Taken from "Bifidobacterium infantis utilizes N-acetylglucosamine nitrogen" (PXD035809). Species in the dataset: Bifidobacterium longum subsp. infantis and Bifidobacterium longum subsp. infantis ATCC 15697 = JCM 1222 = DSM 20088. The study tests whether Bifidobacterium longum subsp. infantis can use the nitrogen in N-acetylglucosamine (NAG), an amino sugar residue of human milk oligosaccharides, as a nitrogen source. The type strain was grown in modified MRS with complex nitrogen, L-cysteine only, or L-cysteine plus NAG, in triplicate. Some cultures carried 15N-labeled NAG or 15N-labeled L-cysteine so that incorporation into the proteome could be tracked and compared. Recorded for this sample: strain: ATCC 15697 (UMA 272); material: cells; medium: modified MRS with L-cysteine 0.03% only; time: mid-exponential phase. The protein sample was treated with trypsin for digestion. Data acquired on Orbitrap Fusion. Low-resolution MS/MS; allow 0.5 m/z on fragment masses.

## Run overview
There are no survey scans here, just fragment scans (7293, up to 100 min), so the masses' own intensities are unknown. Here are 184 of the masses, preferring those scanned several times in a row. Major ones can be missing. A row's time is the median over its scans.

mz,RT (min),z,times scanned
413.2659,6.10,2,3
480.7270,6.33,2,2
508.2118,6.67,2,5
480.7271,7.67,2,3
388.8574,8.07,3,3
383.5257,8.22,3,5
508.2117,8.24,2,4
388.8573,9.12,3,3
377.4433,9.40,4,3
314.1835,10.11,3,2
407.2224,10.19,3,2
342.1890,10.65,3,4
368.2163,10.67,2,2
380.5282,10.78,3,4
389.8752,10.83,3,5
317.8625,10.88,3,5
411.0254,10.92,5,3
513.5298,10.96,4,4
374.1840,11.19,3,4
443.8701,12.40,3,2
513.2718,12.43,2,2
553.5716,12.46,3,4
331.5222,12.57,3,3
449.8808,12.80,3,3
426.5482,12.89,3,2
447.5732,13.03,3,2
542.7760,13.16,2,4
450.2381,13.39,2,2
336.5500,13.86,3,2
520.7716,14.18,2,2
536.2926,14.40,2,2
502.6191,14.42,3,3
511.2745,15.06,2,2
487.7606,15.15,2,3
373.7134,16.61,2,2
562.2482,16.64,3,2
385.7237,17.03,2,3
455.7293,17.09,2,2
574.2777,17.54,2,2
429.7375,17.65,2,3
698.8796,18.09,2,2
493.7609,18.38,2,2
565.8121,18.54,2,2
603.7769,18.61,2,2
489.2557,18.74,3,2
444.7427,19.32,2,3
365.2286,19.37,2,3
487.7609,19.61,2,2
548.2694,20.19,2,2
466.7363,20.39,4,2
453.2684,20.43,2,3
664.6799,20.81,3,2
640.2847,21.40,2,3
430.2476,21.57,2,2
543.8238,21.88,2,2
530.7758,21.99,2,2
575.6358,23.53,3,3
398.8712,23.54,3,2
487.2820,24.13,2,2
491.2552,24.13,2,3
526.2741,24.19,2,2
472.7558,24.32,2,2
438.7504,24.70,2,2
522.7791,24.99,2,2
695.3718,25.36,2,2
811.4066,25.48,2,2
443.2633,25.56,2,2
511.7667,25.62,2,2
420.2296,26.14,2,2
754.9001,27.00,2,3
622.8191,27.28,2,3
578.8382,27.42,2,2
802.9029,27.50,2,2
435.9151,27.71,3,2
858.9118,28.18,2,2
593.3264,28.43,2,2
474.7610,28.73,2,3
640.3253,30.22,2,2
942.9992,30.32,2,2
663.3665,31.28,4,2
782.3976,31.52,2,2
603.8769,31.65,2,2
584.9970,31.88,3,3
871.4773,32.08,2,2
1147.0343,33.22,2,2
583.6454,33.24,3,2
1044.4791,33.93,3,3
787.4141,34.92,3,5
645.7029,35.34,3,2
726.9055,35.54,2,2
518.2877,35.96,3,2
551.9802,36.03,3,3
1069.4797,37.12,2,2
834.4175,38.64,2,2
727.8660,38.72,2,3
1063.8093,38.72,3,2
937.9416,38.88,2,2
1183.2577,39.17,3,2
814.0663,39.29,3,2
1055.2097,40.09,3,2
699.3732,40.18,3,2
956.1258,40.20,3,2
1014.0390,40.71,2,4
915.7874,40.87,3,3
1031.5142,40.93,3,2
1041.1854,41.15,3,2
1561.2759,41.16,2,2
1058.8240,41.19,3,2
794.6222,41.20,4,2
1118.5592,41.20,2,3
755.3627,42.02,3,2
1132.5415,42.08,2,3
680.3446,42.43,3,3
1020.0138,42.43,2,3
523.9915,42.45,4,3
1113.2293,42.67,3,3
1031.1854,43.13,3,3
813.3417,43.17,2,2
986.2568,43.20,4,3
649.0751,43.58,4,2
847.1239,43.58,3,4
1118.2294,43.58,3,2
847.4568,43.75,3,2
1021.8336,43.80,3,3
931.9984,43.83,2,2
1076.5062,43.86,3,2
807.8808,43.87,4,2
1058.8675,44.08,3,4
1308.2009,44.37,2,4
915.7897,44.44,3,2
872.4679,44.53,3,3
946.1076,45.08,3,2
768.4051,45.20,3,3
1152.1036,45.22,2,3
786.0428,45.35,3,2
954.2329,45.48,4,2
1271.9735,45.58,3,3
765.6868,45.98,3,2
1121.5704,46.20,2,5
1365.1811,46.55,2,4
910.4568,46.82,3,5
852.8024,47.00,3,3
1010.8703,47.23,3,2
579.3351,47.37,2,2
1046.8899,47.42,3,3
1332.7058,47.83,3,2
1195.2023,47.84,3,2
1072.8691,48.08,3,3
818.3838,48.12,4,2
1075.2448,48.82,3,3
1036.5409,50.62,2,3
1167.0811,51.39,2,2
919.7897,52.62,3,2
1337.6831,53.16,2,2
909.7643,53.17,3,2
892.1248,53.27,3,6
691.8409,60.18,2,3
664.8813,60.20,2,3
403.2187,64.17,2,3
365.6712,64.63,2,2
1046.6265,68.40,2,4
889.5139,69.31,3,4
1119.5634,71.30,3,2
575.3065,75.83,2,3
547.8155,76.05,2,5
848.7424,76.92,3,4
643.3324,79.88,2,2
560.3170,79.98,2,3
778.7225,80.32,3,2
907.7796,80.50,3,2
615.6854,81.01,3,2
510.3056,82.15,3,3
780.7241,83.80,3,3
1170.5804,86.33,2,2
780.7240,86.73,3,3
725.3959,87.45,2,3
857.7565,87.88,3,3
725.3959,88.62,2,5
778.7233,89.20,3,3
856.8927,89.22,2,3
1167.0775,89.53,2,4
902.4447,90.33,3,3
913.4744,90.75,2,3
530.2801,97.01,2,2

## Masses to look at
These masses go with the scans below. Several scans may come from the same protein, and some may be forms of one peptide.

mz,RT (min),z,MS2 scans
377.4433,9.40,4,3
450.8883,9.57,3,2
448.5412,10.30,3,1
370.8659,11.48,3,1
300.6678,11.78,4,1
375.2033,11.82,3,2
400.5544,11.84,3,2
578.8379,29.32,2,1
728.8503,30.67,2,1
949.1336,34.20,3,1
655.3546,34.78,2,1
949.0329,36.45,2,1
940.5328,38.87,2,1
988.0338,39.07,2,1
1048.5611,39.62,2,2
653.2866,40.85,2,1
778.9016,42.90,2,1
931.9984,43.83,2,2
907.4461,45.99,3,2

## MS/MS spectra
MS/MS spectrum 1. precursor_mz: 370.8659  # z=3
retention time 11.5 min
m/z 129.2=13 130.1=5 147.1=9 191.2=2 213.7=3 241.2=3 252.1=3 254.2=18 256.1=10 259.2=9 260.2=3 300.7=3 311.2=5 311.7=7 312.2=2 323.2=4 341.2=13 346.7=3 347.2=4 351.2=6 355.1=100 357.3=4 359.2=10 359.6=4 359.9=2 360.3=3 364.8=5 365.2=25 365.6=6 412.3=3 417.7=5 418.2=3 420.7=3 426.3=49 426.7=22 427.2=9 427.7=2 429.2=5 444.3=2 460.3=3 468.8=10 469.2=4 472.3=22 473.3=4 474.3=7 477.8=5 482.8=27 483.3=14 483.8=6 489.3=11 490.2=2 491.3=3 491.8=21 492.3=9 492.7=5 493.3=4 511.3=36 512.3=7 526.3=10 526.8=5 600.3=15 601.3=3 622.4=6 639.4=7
Peptide: RPSMQHNLK (confidence 0.99)
Peak assignments: 147.1 y1+, 511.3 y4+, 256.1 y4++, 639.4 y5+, 429.2 y7++, 477.8 y8++, 254.2 b2+, 341.2 b3+, 472.3 b4+, 600.3 b5+, 300.7 b5++, 426.3 b7++, 482.8 b8++, 357.3 y3-NH3+, 468.8 y8-H2O++, 323.2 b3-H2O+, 129.2 a1+ or y1-H2O+, 365.2 p-H2O+++, 473.3 b4+ 13C, 512.3 y4+ 13C, 601.3 b5+ 13C

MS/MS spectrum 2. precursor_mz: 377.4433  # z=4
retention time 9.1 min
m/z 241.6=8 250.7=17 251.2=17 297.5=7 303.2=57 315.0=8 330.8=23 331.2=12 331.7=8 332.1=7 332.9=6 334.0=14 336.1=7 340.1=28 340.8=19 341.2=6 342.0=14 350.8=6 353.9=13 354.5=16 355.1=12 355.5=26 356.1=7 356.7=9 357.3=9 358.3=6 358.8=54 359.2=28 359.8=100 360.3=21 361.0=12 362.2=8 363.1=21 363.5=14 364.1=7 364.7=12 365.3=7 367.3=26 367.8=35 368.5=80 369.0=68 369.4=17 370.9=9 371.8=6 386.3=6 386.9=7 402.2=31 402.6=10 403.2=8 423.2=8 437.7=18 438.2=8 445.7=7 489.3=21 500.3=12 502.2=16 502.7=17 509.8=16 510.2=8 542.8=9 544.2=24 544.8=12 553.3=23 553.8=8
Peptide: REHVSHSGQSVQR (confidence 0.90)
Peak assignments: 303.2 y2+, 402.2 y3+, 489.3 y4+, 542.8 y10++, 423.2 b3+, 509.8 b9++, 553.3 b10++

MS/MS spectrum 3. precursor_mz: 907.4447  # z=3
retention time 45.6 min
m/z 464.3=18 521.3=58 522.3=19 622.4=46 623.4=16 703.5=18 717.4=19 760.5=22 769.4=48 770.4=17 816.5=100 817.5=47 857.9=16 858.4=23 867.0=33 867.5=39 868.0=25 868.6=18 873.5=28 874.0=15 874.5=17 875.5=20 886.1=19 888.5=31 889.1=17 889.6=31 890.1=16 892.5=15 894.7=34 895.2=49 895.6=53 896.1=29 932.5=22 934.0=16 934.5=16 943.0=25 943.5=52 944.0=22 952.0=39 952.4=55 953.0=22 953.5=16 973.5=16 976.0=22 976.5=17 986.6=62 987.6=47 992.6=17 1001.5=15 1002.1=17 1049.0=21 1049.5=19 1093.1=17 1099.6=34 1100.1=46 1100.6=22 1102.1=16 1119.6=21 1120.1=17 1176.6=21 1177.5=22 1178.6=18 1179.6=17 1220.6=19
Peptide: GAQLFEAVGLSQ[Deamidated]EVIDEYFTGTTSR selected as M+1 (confidence 0.75) or GAQLFEAVGLSQEVIDEYFTGTTSR selected as M+2 (confidence 0.10) or anything else (confidence 0.15)
The extra dalton could be deamidation or an isotope peak.
Peak assignments under the best match: 464.3 y4+, 521.3 y5+, 622.4 y6+, 769.4 y7+, 932.5 y8+, 1176.6 y10+, 867.5 y15++, 952.4 y17++, 1002.1 y18++, 1102.1 y20++, 717.4 b7+, 816.5 b8+, 873.5 b9+, 986.6 b10+, 894.7 b17++, 976.0 b18++, 1049.5 b19++, 1100.1 b20++, 1119.6 b21-H2O++, 1220.6 b23-H2O++, 522.3 y5+ 13C, 623.4 y6+ 13C, 770.4 y7+ 13C, 817.5 b8+ 13C, 987.6 b10+ 13C

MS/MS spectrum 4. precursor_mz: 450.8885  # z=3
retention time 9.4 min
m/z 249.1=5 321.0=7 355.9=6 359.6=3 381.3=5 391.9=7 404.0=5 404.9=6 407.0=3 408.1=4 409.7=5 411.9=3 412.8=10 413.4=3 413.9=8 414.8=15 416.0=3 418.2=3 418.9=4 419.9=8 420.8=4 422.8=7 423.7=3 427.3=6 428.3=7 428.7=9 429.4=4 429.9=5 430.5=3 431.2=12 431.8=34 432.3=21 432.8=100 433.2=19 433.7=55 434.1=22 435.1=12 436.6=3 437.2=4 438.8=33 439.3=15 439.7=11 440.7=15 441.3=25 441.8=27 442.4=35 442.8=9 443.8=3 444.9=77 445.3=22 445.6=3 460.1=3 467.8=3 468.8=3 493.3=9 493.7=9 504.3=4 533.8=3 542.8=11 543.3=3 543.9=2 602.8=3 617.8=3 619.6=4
Peptide: EHVSHSGQSVQR (confidence 0.90)
Peak assignments: 493.3 y9++, 542.8 y10++, 431.8 b8++, 444.9 p-H2O+++

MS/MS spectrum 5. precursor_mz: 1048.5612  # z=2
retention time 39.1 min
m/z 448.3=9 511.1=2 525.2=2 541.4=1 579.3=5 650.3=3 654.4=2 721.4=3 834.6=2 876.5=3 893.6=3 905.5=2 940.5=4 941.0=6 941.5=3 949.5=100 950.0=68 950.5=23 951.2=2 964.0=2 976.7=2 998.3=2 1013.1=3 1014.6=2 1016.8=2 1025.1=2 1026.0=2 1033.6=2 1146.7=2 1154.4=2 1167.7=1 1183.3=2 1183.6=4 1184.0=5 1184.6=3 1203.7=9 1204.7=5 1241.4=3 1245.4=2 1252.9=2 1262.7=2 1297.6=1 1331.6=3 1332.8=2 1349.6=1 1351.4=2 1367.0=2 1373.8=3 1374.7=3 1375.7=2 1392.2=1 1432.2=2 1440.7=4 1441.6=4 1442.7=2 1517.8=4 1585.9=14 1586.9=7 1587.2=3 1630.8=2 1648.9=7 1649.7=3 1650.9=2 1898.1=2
Peptide: VVPTNPDGLGLQALAAMPGFK (confidence 0.99)
Peak assignments: 448.3 y4+, 579.3 y5+, 650.3 y6+, 721.4 y7+, 905.5 y9+, 1146.7 y11+, 1203.7 y12+, 1373.8 y14+, 1585.9 y16+, 949.5 y19++, 893.6 b9+, 1262.7 b13+, 1517.8 b16+, 1648.9 b17+, 940.5 y19-H2O++, 876.5 b9-NH3+, 1204.7 y12+ 13C, 1374.7 y14+ 13C, 1586.9 y16+ 13C, 1649.7 b17+ 13C

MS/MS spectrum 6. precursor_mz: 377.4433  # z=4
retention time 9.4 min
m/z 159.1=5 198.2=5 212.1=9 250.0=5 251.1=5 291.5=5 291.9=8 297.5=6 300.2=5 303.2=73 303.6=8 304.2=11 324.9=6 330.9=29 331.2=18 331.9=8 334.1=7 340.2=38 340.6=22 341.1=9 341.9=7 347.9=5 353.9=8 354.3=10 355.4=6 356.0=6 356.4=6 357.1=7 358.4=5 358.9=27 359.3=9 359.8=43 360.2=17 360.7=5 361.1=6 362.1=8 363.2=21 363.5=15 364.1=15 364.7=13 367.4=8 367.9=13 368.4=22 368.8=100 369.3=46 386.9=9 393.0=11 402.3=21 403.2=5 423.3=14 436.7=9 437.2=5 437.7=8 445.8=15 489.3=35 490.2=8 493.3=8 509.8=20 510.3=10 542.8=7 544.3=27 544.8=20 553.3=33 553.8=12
The same precursor as scan 2 and at about the same time. Shared peaks include that scan's b3+, b9++, b10++, y2+, y3+, y4+ and y10++.
Peptide: REHVSHSGQSVQR (confidence 0.99)
Peak assignments: 303.2 y2+, 402.3 y3+, 489.3 y4+, 493.3 y9++, 542.8 y10++, 423.3 b3+, 212.1 b3++, 445.8 b8++, 509.8 b9++, 340.2 b9+++, 553.3 b10++, 369.3 b10+++, 403.2 y3+ 13C, 490.2 y4+ 13C

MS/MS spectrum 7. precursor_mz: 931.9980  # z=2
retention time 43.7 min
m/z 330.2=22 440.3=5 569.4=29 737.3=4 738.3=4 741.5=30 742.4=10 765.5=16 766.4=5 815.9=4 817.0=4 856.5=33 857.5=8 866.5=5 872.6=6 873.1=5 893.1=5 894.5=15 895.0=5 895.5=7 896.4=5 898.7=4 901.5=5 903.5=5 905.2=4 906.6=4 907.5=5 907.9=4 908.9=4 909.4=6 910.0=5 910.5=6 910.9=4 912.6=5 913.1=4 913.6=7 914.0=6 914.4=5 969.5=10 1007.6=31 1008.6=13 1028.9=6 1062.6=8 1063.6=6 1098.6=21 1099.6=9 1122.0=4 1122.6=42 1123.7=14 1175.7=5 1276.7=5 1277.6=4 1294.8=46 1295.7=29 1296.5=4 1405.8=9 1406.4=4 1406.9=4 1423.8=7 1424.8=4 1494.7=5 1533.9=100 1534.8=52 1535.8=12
Peptide: ALLAAEPVELDPWQPLT (confidence 0.99)
Peak assignments: 330.2 y3+, 741.5 y6+, 856.5 y7+, 969.5 y8+, 1098.6 y9+, 1294.8 y11+, 1423.8 y12+, 1494.7 y13+, 569.4 b6+, 765.5 b8+, 894.5 b9+, 1007.6 b10+, 1122.6 b11+, 1405.8 b13+, 1533.9 b14+, 1276.7 y11-H2O+, 866.5 a9+, 742.4 y6+ 13C, 766.4 b8+ 13C, 857.5 y7+ 13C, 1008.6 b10+ 13C, 1099.6 y9+ 13C, 1123.7 b11+ 13C, 1295.7 y11+ 13C, 1424.8 y12+ 13C, 1534.8 b14+ 13C

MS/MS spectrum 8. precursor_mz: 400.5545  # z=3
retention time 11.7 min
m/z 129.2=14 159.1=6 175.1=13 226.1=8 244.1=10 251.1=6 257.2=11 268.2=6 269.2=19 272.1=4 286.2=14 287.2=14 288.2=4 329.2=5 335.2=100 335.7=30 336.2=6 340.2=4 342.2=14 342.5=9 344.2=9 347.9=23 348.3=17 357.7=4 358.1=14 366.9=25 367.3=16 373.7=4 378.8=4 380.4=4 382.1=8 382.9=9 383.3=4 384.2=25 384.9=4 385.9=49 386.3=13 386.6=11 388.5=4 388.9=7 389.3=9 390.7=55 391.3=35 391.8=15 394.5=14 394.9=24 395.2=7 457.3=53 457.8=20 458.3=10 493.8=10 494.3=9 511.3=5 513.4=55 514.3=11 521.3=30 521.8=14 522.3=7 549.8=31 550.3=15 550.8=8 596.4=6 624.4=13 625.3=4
Peptide: TGKDERPQIR (confidence 0.95)
Peak assignments: 175.1 y1+, 513.4 y4+, 335.2 y5++, 521.3 y8++, 549.8 y9++, 159.1 b2+, 287.2 b3+, 344.2 b6++, 269.2 b3-H2O+, 257.2 y4++ or b5-H2O++, 394.9 p-H2O+++, 514.3 y4+ 13C

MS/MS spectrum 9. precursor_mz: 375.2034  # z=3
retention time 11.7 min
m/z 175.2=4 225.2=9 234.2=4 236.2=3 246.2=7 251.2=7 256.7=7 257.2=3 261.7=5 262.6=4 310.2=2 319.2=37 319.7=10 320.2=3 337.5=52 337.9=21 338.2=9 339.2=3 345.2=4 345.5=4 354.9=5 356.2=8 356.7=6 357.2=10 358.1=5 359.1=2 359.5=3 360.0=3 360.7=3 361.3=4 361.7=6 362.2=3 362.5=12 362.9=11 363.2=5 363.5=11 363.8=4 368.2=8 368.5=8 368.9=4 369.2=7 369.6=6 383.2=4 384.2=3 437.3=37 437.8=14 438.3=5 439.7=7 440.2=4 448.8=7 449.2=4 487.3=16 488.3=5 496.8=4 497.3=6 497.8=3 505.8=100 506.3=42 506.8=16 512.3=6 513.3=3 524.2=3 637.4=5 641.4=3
Peptide: IHRDDIQAR (confidence 0.99)
Peak assignments: 175.2 y1+, 246.2 y2+, 487.3 y4+, 437.3 y7++, 505.8 y8++, 337.5 y8+++, 251.2 b2+, 637.4 b5+, 319.2 b5++, 357.2 y3-NH3+, 488.3 y4+ 13C

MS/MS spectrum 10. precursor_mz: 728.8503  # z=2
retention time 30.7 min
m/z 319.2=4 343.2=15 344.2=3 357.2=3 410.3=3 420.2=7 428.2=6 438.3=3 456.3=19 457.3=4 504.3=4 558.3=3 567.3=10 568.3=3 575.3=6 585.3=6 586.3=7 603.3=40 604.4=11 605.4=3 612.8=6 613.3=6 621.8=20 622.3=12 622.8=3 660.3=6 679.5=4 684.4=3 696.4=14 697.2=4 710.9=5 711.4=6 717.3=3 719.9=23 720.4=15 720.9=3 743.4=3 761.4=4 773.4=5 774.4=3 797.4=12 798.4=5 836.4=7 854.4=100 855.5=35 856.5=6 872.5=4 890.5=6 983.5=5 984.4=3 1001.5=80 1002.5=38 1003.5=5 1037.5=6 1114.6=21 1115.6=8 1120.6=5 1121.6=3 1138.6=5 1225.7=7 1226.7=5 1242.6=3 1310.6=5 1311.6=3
Peptide: VDQLFGTEFTGDK (confidence 0.99)
Peak assignments: 319.2 y3+, 420.2 y4+, 567.3 y5+, 696.4 y6+, 797.4 y7+, 854.4 y8+, 1001.5 y9+, 1114.6 y10+, 1242.6 y11+, 621.8 y11++, 343.2 b3+, 456.3 b4+, 603.3 b5+, 660.3 b6+, 761.4 b7+, 890.5 b8+, 1037.5 b9+, 1138.6 b10+, 1310.6 b12+, 836.4 y8-H2O+, 983.5 y9-H2O+, 1225.7 y11-NH3+, 438.3 b4-H2O+, 585.3 b5-H2O+, 586.3 b5-NH3+, 743.4 b7-H2O+, 872.5 b8-H2O+, 1120.6 b10-H2O+, 575.3 a5+, 719.9 p-H2O++, 457.3 b4+ 13C, 568.3 y5+ 13C, 604.4 b5+ 13C, 697.2 y6+ 13C, 798.4 y7+ 13C, 855.5 y8+ 13C, 1002.5 y9+ 13C, 1115.6 y10+ 13C, 1226.7 y11-NH3+ 13C, 1311.6 b12+ 13C

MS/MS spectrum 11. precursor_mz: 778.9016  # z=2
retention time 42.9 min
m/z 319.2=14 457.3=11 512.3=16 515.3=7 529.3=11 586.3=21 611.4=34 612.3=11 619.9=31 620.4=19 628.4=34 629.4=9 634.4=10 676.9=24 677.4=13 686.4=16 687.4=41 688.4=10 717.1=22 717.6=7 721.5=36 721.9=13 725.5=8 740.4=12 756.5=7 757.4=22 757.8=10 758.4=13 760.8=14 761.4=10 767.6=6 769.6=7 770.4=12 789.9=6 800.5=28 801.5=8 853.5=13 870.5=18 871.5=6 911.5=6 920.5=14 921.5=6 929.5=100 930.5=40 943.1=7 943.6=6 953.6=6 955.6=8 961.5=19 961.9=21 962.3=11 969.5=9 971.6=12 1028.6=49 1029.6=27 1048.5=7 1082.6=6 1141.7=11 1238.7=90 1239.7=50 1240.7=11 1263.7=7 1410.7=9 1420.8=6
Peptide: FGNPLVELTEYFK (confidence 0.99)
Peak assignments: 457.3 y3+, 586.3 y4+, 687.4 y5+, 800.5 y6+, 929.5 y7+, 1028.6 y8+, 1141.7 y9+, 1238.7 y10+, 619.9 y10++, 676.9 y11++, 319.2 b3+, 529.3 b5+, 628.4 b6+, 757.4 b7+, 870.5 b8+, 971.6 b9+, 1263.7 b11+, 1410.7 b12+, 911.5 y7-H2O+, 512.3 b5-NH3+, 740.4 b7-NH3+, 853.5 b8-NH3+, 953.6 b9-H2O+, 1082.6 b10-H2O+, 943.6 a9+, 629.4 b6+ 13C, 688.4 y5+ 13C, 801.5 y6+ 13C, 871.5 b8+ 13C, 930.5 y7+ 13C, 1029.6 y8+ 13C, 1239.7 y10+ 13C

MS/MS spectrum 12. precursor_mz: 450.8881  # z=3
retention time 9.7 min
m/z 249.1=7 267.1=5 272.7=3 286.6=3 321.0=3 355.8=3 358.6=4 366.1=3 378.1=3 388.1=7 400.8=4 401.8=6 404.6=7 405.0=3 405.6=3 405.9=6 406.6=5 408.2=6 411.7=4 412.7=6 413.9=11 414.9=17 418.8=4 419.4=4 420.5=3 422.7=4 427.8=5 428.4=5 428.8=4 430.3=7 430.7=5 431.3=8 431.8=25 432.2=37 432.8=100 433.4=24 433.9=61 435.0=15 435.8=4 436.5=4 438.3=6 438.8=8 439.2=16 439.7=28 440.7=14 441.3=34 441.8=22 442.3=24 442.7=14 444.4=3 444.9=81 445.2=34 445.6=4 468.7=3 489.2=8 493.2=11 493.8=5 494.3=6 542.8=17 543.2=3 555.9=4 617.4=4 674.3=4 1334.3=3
Same precursor as scan 4 and at about the same time. The peaks in common include scan 4's b8++, y9++ and y10++.
Peptide: EHVSHSGQSVQR (confidence 0.99)
Peak assignments: 489.2 y4+, 617.4 y5+, 674.3 y6+, 493.2 y9++, 542.8 y10++, 267.1 b2+, 366.1 b3+, 431.8 b8++, 249.1 b2-H2O+, 444.9 p-H2O+++

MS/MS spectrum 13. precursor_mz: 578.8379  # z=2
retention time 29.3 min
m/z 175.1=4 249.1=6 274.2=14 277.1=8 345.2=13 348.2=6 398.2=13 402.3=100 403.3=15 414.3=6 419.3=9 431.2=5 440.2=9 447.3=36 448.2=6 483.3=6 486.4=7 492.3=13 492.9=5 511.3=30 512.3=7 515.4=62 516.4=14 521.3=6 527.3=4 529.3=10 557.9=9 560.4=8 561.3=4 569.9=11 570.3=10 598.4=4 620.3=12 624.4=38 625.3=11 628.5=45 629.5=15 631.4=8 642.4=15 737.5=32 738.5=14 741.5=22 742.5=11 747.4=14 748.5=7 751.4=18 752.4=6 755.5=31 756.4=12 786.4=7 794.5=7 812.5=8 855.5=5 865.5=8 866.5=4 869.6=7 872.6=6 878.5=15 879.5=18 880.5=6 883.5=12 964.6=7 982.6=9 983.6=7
Peptide: ESAQLLLGAVR (confidence 0.99)
Peak assignments: 175.1 y1+, 274.2 y2+, 345.2 y3+, 402.3 y4+, 515.4 y5+, 628.5 y6+, 741.5 y7+, 869.6 y8+, 529.3 b5+, 642.4 b6+, 755.5 b7+, 812.5 b8+, 883.5 b9+, 982.6 b10+, 398.2 b4-H2O+, 511.3 b5-H2O+, 624.4 b6-H2O+, 737.5 b7-H2O+, 794.5 b8-H2O+, 865.5 b9-H2O+, 964.6 b10-H2O+, 855.5 a9+, 569.9 p-H2O++, 403.3 y4+ 13C, 516.4 y5+ 13C, 629.5 y6+ 13C, 738.5 b7-H2O+ 13C, 742.5 y7+ 13C, 756.4 b7+ 13C, 983.6 b10+ 13C

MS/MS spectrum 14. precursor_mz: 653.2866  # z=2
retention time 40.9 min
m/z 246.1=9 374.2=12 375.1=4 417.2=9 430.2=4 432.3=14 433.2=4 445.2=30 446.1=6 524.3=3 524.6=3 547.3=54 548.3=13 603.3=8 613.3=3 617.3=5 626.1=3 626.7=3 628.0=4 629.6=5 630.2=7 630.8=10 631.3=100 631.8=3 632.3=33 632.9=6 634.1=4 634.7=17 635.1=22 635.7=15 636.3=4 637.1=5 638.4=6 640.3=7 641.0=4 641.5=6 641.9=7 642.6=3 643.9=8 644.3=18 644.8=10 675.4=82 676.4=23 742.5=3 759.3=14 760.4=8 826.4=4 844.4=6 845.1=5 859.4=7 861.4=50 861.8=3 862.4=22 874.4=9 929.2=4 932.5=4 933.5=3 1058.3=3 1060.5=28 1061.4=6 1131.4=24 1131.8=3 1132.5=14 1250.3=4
Peptide: [Gln->pyro-Glu]-QFDAWQDWAR (confidence 0.99)
Peak assignments: 246.1 y2+, 432.3 y3+, 547.3 y4+, 675.4 y5+, 861.4 y6+, 932.5 y7+, 524.3 y8++, 374.2 b3+, 445.2 b4+, 631.3 b5+, 759.3 b6+, 874.4 b7+, 1060.5 b8+, 1131.4 b9+, 844.4 y6-NH3+, 613.3 b5-H2O+, 417.2 a4+, 603.3 a5+, 644.3 p-H2O++, 375.1 b3+ 13C, 433.2 y3+ 13C, 446.1 b4+ 13C, 548.3 y4+ 13C, 676.4 y5+ 13C, 760.4 b6+ 13C, 1061.4 b8+ 13C

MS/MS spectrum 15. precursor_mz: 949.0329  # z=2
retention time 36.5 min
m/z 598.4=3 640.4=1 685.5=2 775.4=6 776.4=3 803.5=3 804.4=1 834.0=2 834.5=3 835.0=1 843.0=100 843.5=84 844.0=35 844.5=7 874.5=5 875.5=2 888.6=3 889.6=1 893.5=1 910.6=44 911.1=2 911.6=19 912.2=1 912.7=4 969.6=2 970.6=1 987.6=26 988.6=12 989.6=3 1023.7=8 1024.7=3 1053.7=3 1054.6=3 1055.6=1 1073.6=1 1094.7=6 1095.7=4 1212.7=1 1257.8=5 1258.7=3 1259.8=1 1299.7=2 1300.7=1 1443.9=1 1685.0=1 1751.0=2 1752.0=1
Peptide: LVPGSWYALPQSPQLLK (confidence 0.99)
Peak assignments: 598.4 y5+, 685.5 y6+, 910.6 y8+, 1023.7 y9+, 1094.7 y10+, 1257.8 y11+, 843.0 y15++, 640.4 b6+, 803.5 b7+, 874.5 b8+, 987.6 b9+, 1212.7 b11+, 1299.7 b12+, 1751.0 b16+, 969.6 b9-H2O+, 775.4 a7+, 804.4 b7+ 13C, 875.5 b8+ 13C, 988.6 b9+ 13C, 1024.7 y9+ 13C, 1095.7 y10+ 13C, 1258.7 y11+ 13C, 1300.7 b12+ 13C, 1752.0 b16+ 13C

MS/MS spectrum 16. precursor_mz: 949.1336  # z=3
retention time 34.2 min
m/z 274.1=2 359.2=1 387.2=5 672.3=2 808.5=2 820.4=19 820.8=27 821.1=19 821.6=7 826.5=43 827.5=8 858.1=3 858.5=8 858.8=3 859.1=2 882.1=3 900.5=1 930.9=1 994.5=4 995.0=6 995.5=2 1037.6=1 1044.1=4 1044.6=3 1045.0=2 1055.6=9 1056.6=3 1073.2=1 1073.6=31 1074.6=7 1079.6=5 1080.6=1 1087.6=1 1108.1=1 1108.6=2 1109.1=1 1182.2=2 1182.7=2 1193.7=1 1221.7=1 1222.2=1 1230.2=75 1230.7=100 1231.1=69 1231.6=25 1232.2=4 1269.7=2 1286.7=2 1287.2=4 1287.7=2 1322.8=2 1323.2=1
Peptide: SDALPFQVSTALENESENKLPGEDVR (confidence 0.90)
Peak assignments: 672.3 y6+, 994.5 y18++, 1044.1 y19++, 1230.2 y22++, 820.8 y22+++, 882.1 y24+++, 387.2 b4+, 858.5 b8+, 1230.7 b12+

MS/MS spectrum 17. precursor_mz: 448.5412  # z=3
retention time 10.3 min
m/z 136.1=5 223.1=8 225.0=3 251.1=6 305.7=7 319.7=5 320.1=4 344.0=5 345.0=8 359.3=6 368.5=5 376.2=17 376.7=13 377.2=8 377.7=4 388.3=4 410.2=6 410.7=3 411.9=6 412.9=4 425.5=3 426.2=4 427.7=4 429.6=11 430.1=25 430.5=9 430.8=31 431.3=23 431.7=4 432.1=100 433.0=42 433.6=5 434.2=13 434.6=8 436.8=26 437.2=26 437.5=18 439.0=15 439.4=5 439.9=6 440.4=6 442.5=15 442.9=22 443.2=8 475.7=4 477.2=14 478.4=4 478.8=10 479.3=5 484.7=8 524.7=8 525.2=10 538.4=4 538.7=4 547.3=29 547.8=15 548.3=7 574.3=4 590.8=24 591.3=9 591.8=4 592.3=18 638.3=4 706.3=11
Peptide: YSHHINDTSNR (confidence 0.99)
Peak assignments: 376.2 y3+, 477.2 y4+, 592.3 y5+, 706.3 y6+, 410.2 y7++, 478.8 y8++, 547.3 y9++, 590.8 y10++, 251.1 b2+, 525.2 b4+, 638.3 b5+, 376.7 b6++, 484.7 b8++, 223.1 a2+, 442.9 p-H2O+++, 478.4 y4+ 13C

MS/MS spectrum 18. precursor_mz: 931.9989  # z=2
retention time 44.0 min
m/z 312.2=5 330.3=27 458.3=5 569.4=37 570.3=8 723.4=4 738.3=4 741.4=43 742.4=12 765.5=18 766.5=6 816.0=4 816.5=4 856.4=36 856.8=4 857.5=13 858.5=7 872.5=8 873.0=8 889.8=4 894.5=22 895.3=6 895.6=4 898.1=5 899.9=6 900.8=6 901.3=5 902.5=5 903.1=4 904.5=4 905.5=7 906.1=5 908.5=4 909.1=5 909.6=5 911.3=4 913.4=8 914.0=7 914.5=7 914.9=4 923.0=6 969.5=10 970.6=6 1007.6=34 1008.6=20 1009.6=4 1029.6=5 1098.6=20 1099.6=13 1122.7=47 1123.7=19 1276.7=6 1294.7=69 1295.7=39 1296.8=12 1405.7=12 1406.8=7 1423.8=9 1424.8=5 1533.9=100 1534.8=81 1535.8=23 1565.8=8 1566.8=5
The same precursor as scan 7 and at about the same time. Shared peaks include that scan's b14+, y3+, y6+, y7+, y8+, y9+, y11+ and y12+.
Peptide: ALLAAEPVELDPWQPLT (confidence 0.99)
Peak assignments: 330.3 y3+, 458.3 y4+, 741.4 y6+, 856.4 y7+, 969.5 y8+, 1098.6 y9+, 1294.7 y11+, 1423.8 y12+, 1565.8 y14+, 569.4 b6+, 765.5 b8+, 894.5 b9+, 1007.6 b10+, 1122.7 b11+, 1405.7 b13+, 1533.9 b14+, 312.2 y3-H2O+, 723.4 y6-H2O+, 1276.7 y11-H2O+, 923.0 p-H2O++, 570.3 b6+ 13C, 742.4 y6+ 13C, 766.5 b8+ 13C, 970.6 y8+ 13C, 1008.6 b10+ 13C, 1099.6 y9+ 13C, 1123.7 b11+ 13C, 1295.7 y11+ 13C, 1424.8 y12+ 13C, 1534.8 b14+ 13C, 1566.8 y14+ 13C

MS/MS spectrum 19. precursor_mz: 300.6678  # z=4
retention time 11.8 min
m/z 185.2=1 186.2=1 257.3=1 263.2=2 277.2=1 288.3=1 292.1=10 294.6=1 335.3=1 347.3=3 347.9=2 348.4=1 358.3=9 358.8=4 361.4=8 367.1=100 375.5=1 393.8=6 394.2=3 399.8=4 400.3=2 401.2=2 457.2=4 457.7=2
Peptide: TGKDERPQIR (confidence 0.95)
Peak assignments: 399.8 y6++, 367.1 y9+++, 361.4 y9-NH3+++ or y9-H2O+++

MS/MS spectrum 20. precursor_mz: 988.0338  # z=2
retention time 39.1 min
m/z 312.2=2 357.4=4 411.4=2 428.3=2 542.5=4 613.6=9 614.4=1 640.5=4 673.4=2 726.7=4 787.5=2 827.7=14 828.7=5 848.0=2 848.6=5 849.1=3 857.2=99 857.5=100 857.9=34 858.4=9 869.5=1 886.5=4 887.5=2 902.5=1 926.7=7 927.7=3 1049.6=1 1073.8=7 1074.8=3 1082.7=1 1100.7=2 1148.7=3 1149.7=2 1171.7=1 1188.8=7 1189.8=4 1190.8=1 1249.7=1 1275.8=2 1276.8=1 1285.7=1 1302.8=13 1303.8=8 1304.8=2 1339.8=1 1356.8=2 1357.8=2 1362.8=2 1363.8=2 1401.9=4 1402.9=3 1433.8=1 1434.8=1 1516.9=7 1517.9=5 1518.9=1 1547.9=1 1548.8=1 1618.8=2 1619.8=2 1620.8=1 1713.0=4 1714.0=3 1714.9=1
Peptide: YVPVDVNDFVTLANAPLK (confidence 0.99)
Peak assignments: 357.4 y3+, 542.5 y5+, 613.6 y6+, 726.7 y7+, 827.7 y8+, 926.7 y9+, 1073.8 y10+, 1188.8 y11+, 1302.8 y12+, 1401.9 y13+, 1516.9 y14+, 1713.0 y16+, 857.2 y16++, 787.5 b7+, 902.5 b8+, 1049.6 b9+, 1148.7 b10+, 1249.7 b11+, 1362.8 b12+, 1547.9 b14+, 1618.8 b15+, 614.4 y6+ 13C, 828.7 y8+ 13C, 927.7 y9+ 13C, 1074.8 y10+ 13C, 1149.7 b10+ 13C, 1189.8 y11+ 13C, 1303.8 y12+ 13C, 1363.8 b12+ 13C, 1402.9 y13+ 13C, 1517.9 y14+ 13C, 1548.8 b14+ 13C, 1619.8 b15+ 13C, 1714.0 y16+ 13C

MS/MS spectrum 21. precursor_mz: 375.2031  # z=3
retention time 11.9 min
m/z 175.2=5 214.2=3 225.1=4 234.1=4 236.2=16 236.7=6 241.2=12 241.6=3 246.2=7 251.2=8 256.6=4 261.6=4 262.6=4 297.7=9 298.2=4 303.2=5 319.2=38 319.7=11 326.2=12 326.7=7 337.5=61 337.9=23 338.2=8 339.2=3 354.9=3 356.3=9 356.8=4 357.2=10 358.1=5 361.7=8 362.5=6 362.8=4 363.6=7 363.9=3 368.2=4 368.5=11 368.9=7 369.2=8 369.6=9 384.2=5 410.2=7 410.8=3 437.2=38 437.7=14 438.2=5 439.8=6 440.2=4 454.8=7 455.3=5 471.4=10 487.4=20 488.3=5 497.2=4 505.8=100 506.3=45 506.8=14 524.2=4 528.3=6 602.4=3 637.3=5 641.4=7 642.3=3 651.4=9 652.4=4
The same precursor as scan 9 and at about the same time. Shared peaks include that scan's b5+, b5++, y1+, y2+, y4+, y7++, y8++ and y8+++.
Peptide: IHRDDIQAR (confidence 0.99)
Peak assignments: 175.2 y1+, 246.2 y2+, 487.4 y4+, 602.4 y5+, 437.2 y7++, 505.8 y8++, 337.5 y8+++, 251.2 b2+, 637.3 b5+, 319.2 b5++, 356.3 y3-H2O+, 357.2 y3-NH3+, 488.3 y4+ 13C

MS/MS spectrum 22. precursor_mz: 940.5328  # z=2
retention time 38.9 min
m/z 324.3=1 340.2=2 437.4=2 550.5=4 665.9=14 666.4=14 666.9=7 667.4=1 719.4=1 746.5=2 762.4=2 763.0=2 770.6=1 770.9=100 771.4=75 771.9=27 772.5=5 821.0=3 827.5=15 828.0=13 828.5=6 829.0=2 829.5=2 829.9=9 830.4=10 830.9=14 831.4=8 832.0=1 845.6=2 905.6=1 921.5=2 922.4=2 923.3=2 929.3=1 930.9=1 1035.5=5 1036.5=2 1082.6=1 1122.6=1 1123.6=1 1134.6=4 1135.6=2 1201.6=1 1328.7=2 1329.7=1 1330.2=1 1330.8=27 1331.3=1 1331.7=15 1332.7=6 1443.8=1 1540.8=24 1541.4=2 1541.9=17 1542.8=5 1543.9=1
Peptide: ILIPLPVVNSDEMAQLK (confidence 0.99)
Peak assignments: 719.4 y6+, 1035.5 y9+, 1134.6 y10+, 1330.8 y12+, 665.9 y12++, 1540.8 y14+, 770.9 y14++, 827.5 y15++, 340.2 b3+, 550.5 b5+, 1036.5 y9+ 13C, 1135.6 y10+ 13C

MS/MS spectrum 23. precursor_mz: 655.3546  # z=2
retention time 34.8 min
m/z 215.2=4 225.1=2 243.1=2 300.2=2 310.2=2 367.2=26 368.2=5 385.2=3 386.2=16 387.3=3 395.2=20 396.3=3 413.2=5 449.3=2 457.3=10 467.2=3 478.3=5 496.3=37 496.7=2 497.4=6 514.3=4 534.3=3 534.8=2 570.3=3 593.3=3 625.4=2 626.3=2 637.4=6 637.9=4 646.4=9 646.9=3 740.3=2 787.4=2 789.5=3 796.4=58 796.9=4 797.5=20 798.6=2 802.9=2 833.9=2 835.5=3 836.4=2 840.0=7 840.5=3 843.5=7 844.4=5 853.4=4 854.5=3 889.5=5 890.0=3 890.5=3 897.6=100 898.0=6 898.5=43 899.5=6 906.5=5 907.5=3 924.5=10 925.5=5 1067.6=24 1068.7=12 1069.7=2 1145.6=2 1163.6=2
Peptide: EIGITPLEFYK (confidence 0.98)
Peak assignments: 310.2 y2+, 457.3 y3+, 796.4 y6+, 897.6 y7+, 1067.6 y9+, 534.3 y9++, 243.1 b2+, 300.2 b3+, 413.2 b4+, 514.3 b5+, 853.4 b8+, 225.1 b2-H2O+, 395.2 b4-H2O+, 496.3 b5-H2O+, 593.3 b6-H2O+, 835.5 b8-H2O+, 1145.6 b10-H2O+, 215.2 a2+, 385.2 a4+, 646.4 p-H2O++, 396.3 b4-H2O+ 13C, 836.4 b8-H2O+ 13C, 854.5 b8+ 13C, 1068.7 y9+ 13C

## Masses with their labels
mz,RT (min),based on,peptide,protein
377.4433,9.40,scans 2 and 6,REHVSHSGQSVQR,Glutamate synthase (Ferredoxin) (B7GRY3)
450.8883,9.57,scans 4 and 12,EHVSHSGQSVQR,Glutamate synthase (Ferredoxin) (B7GRY3)
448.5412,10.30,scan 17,YSHHINDTSNR,Glutamate synthase (Ferredoxin) (B7GRY3)
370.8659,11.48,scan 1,RPSMQHNLK,aspS
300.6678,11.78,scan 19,TGKDERPQIR,Aminopeptidase (B7GP82)
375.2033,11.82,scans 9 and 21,IHRDDIQAR,aspS
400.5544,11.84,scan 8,TGKDERPQIR,Aminopeptidase (B7GP82)
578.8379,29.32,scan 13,ESAQLLLGAVR,aspS
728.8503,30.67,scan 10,VDQLFGTEFTGDK,Aminopeptidase (B7GP82)
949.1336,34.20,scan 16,SDALPFQVSTALENESENKLPGEDVR,aspS
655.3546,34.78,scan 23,EIGITPLEFYK,Aminopeptidase (B7GP82)
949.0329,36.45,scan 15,LVPGSWYALPQSPQLLK,aspS
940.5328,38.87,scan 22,ILIPLPVVNSDEMAQLK,Glutamate synthase (Ferredoxin) (B7GRY3)
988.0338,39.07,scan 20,YVPVDVNDFVTLANAPLK,Aminopeptidase (B7GP82)
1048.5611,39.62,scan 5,VVPTNPDGLGLQALAAMPGFK,Glutamate synthase (Ferredoxin) (B7GRY3)
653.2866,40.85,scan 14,[Gln->pyro-Glu]-QFDAWQDWAR,aspS
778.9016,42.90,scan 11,FGNPLVELTEYFK,aspS
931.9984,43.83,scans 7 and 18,ALLAAEPVELDPWQPLT,Aminopeptidase (B7GP82)
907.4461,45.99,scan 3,GAQLFEAVGLSQ[Deamidated]EVIDEYFTGTTSR selected as M+1 (uncertain),Glutamate synthase (Ferredoxin) (B7GRY3)

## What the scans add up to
- Scans 1, 9, 11, 13, 14, 15, 16 and 21: 7 peptides of Aspartate--tRNA(Asp/Asn) ligase (aspS, B7GPT0). These scans cover residues 105-130, 140-148, 191-207, 297-309, 336-345, 399-409 and 499-507 of its 599 residues.
- Scans 2, 3, 4, 5, 6, 12, 17 and 22: 6 peptides of Glutamate synthase (Ferredoxin) (Blon_1482, B7GRY3). These scans cover residues 116-136, 435-447, 541-557, 725-749 and 822-832 of its 1507 residues.
- Scans 7, 8, 10, 18, 19, 20 and 23: 5 peptides of Aminopeptidase (Blon_2423, B7GP82). These scans cover residues 288-308, 310-327, 397-409 and 483-499 of its 503 residues.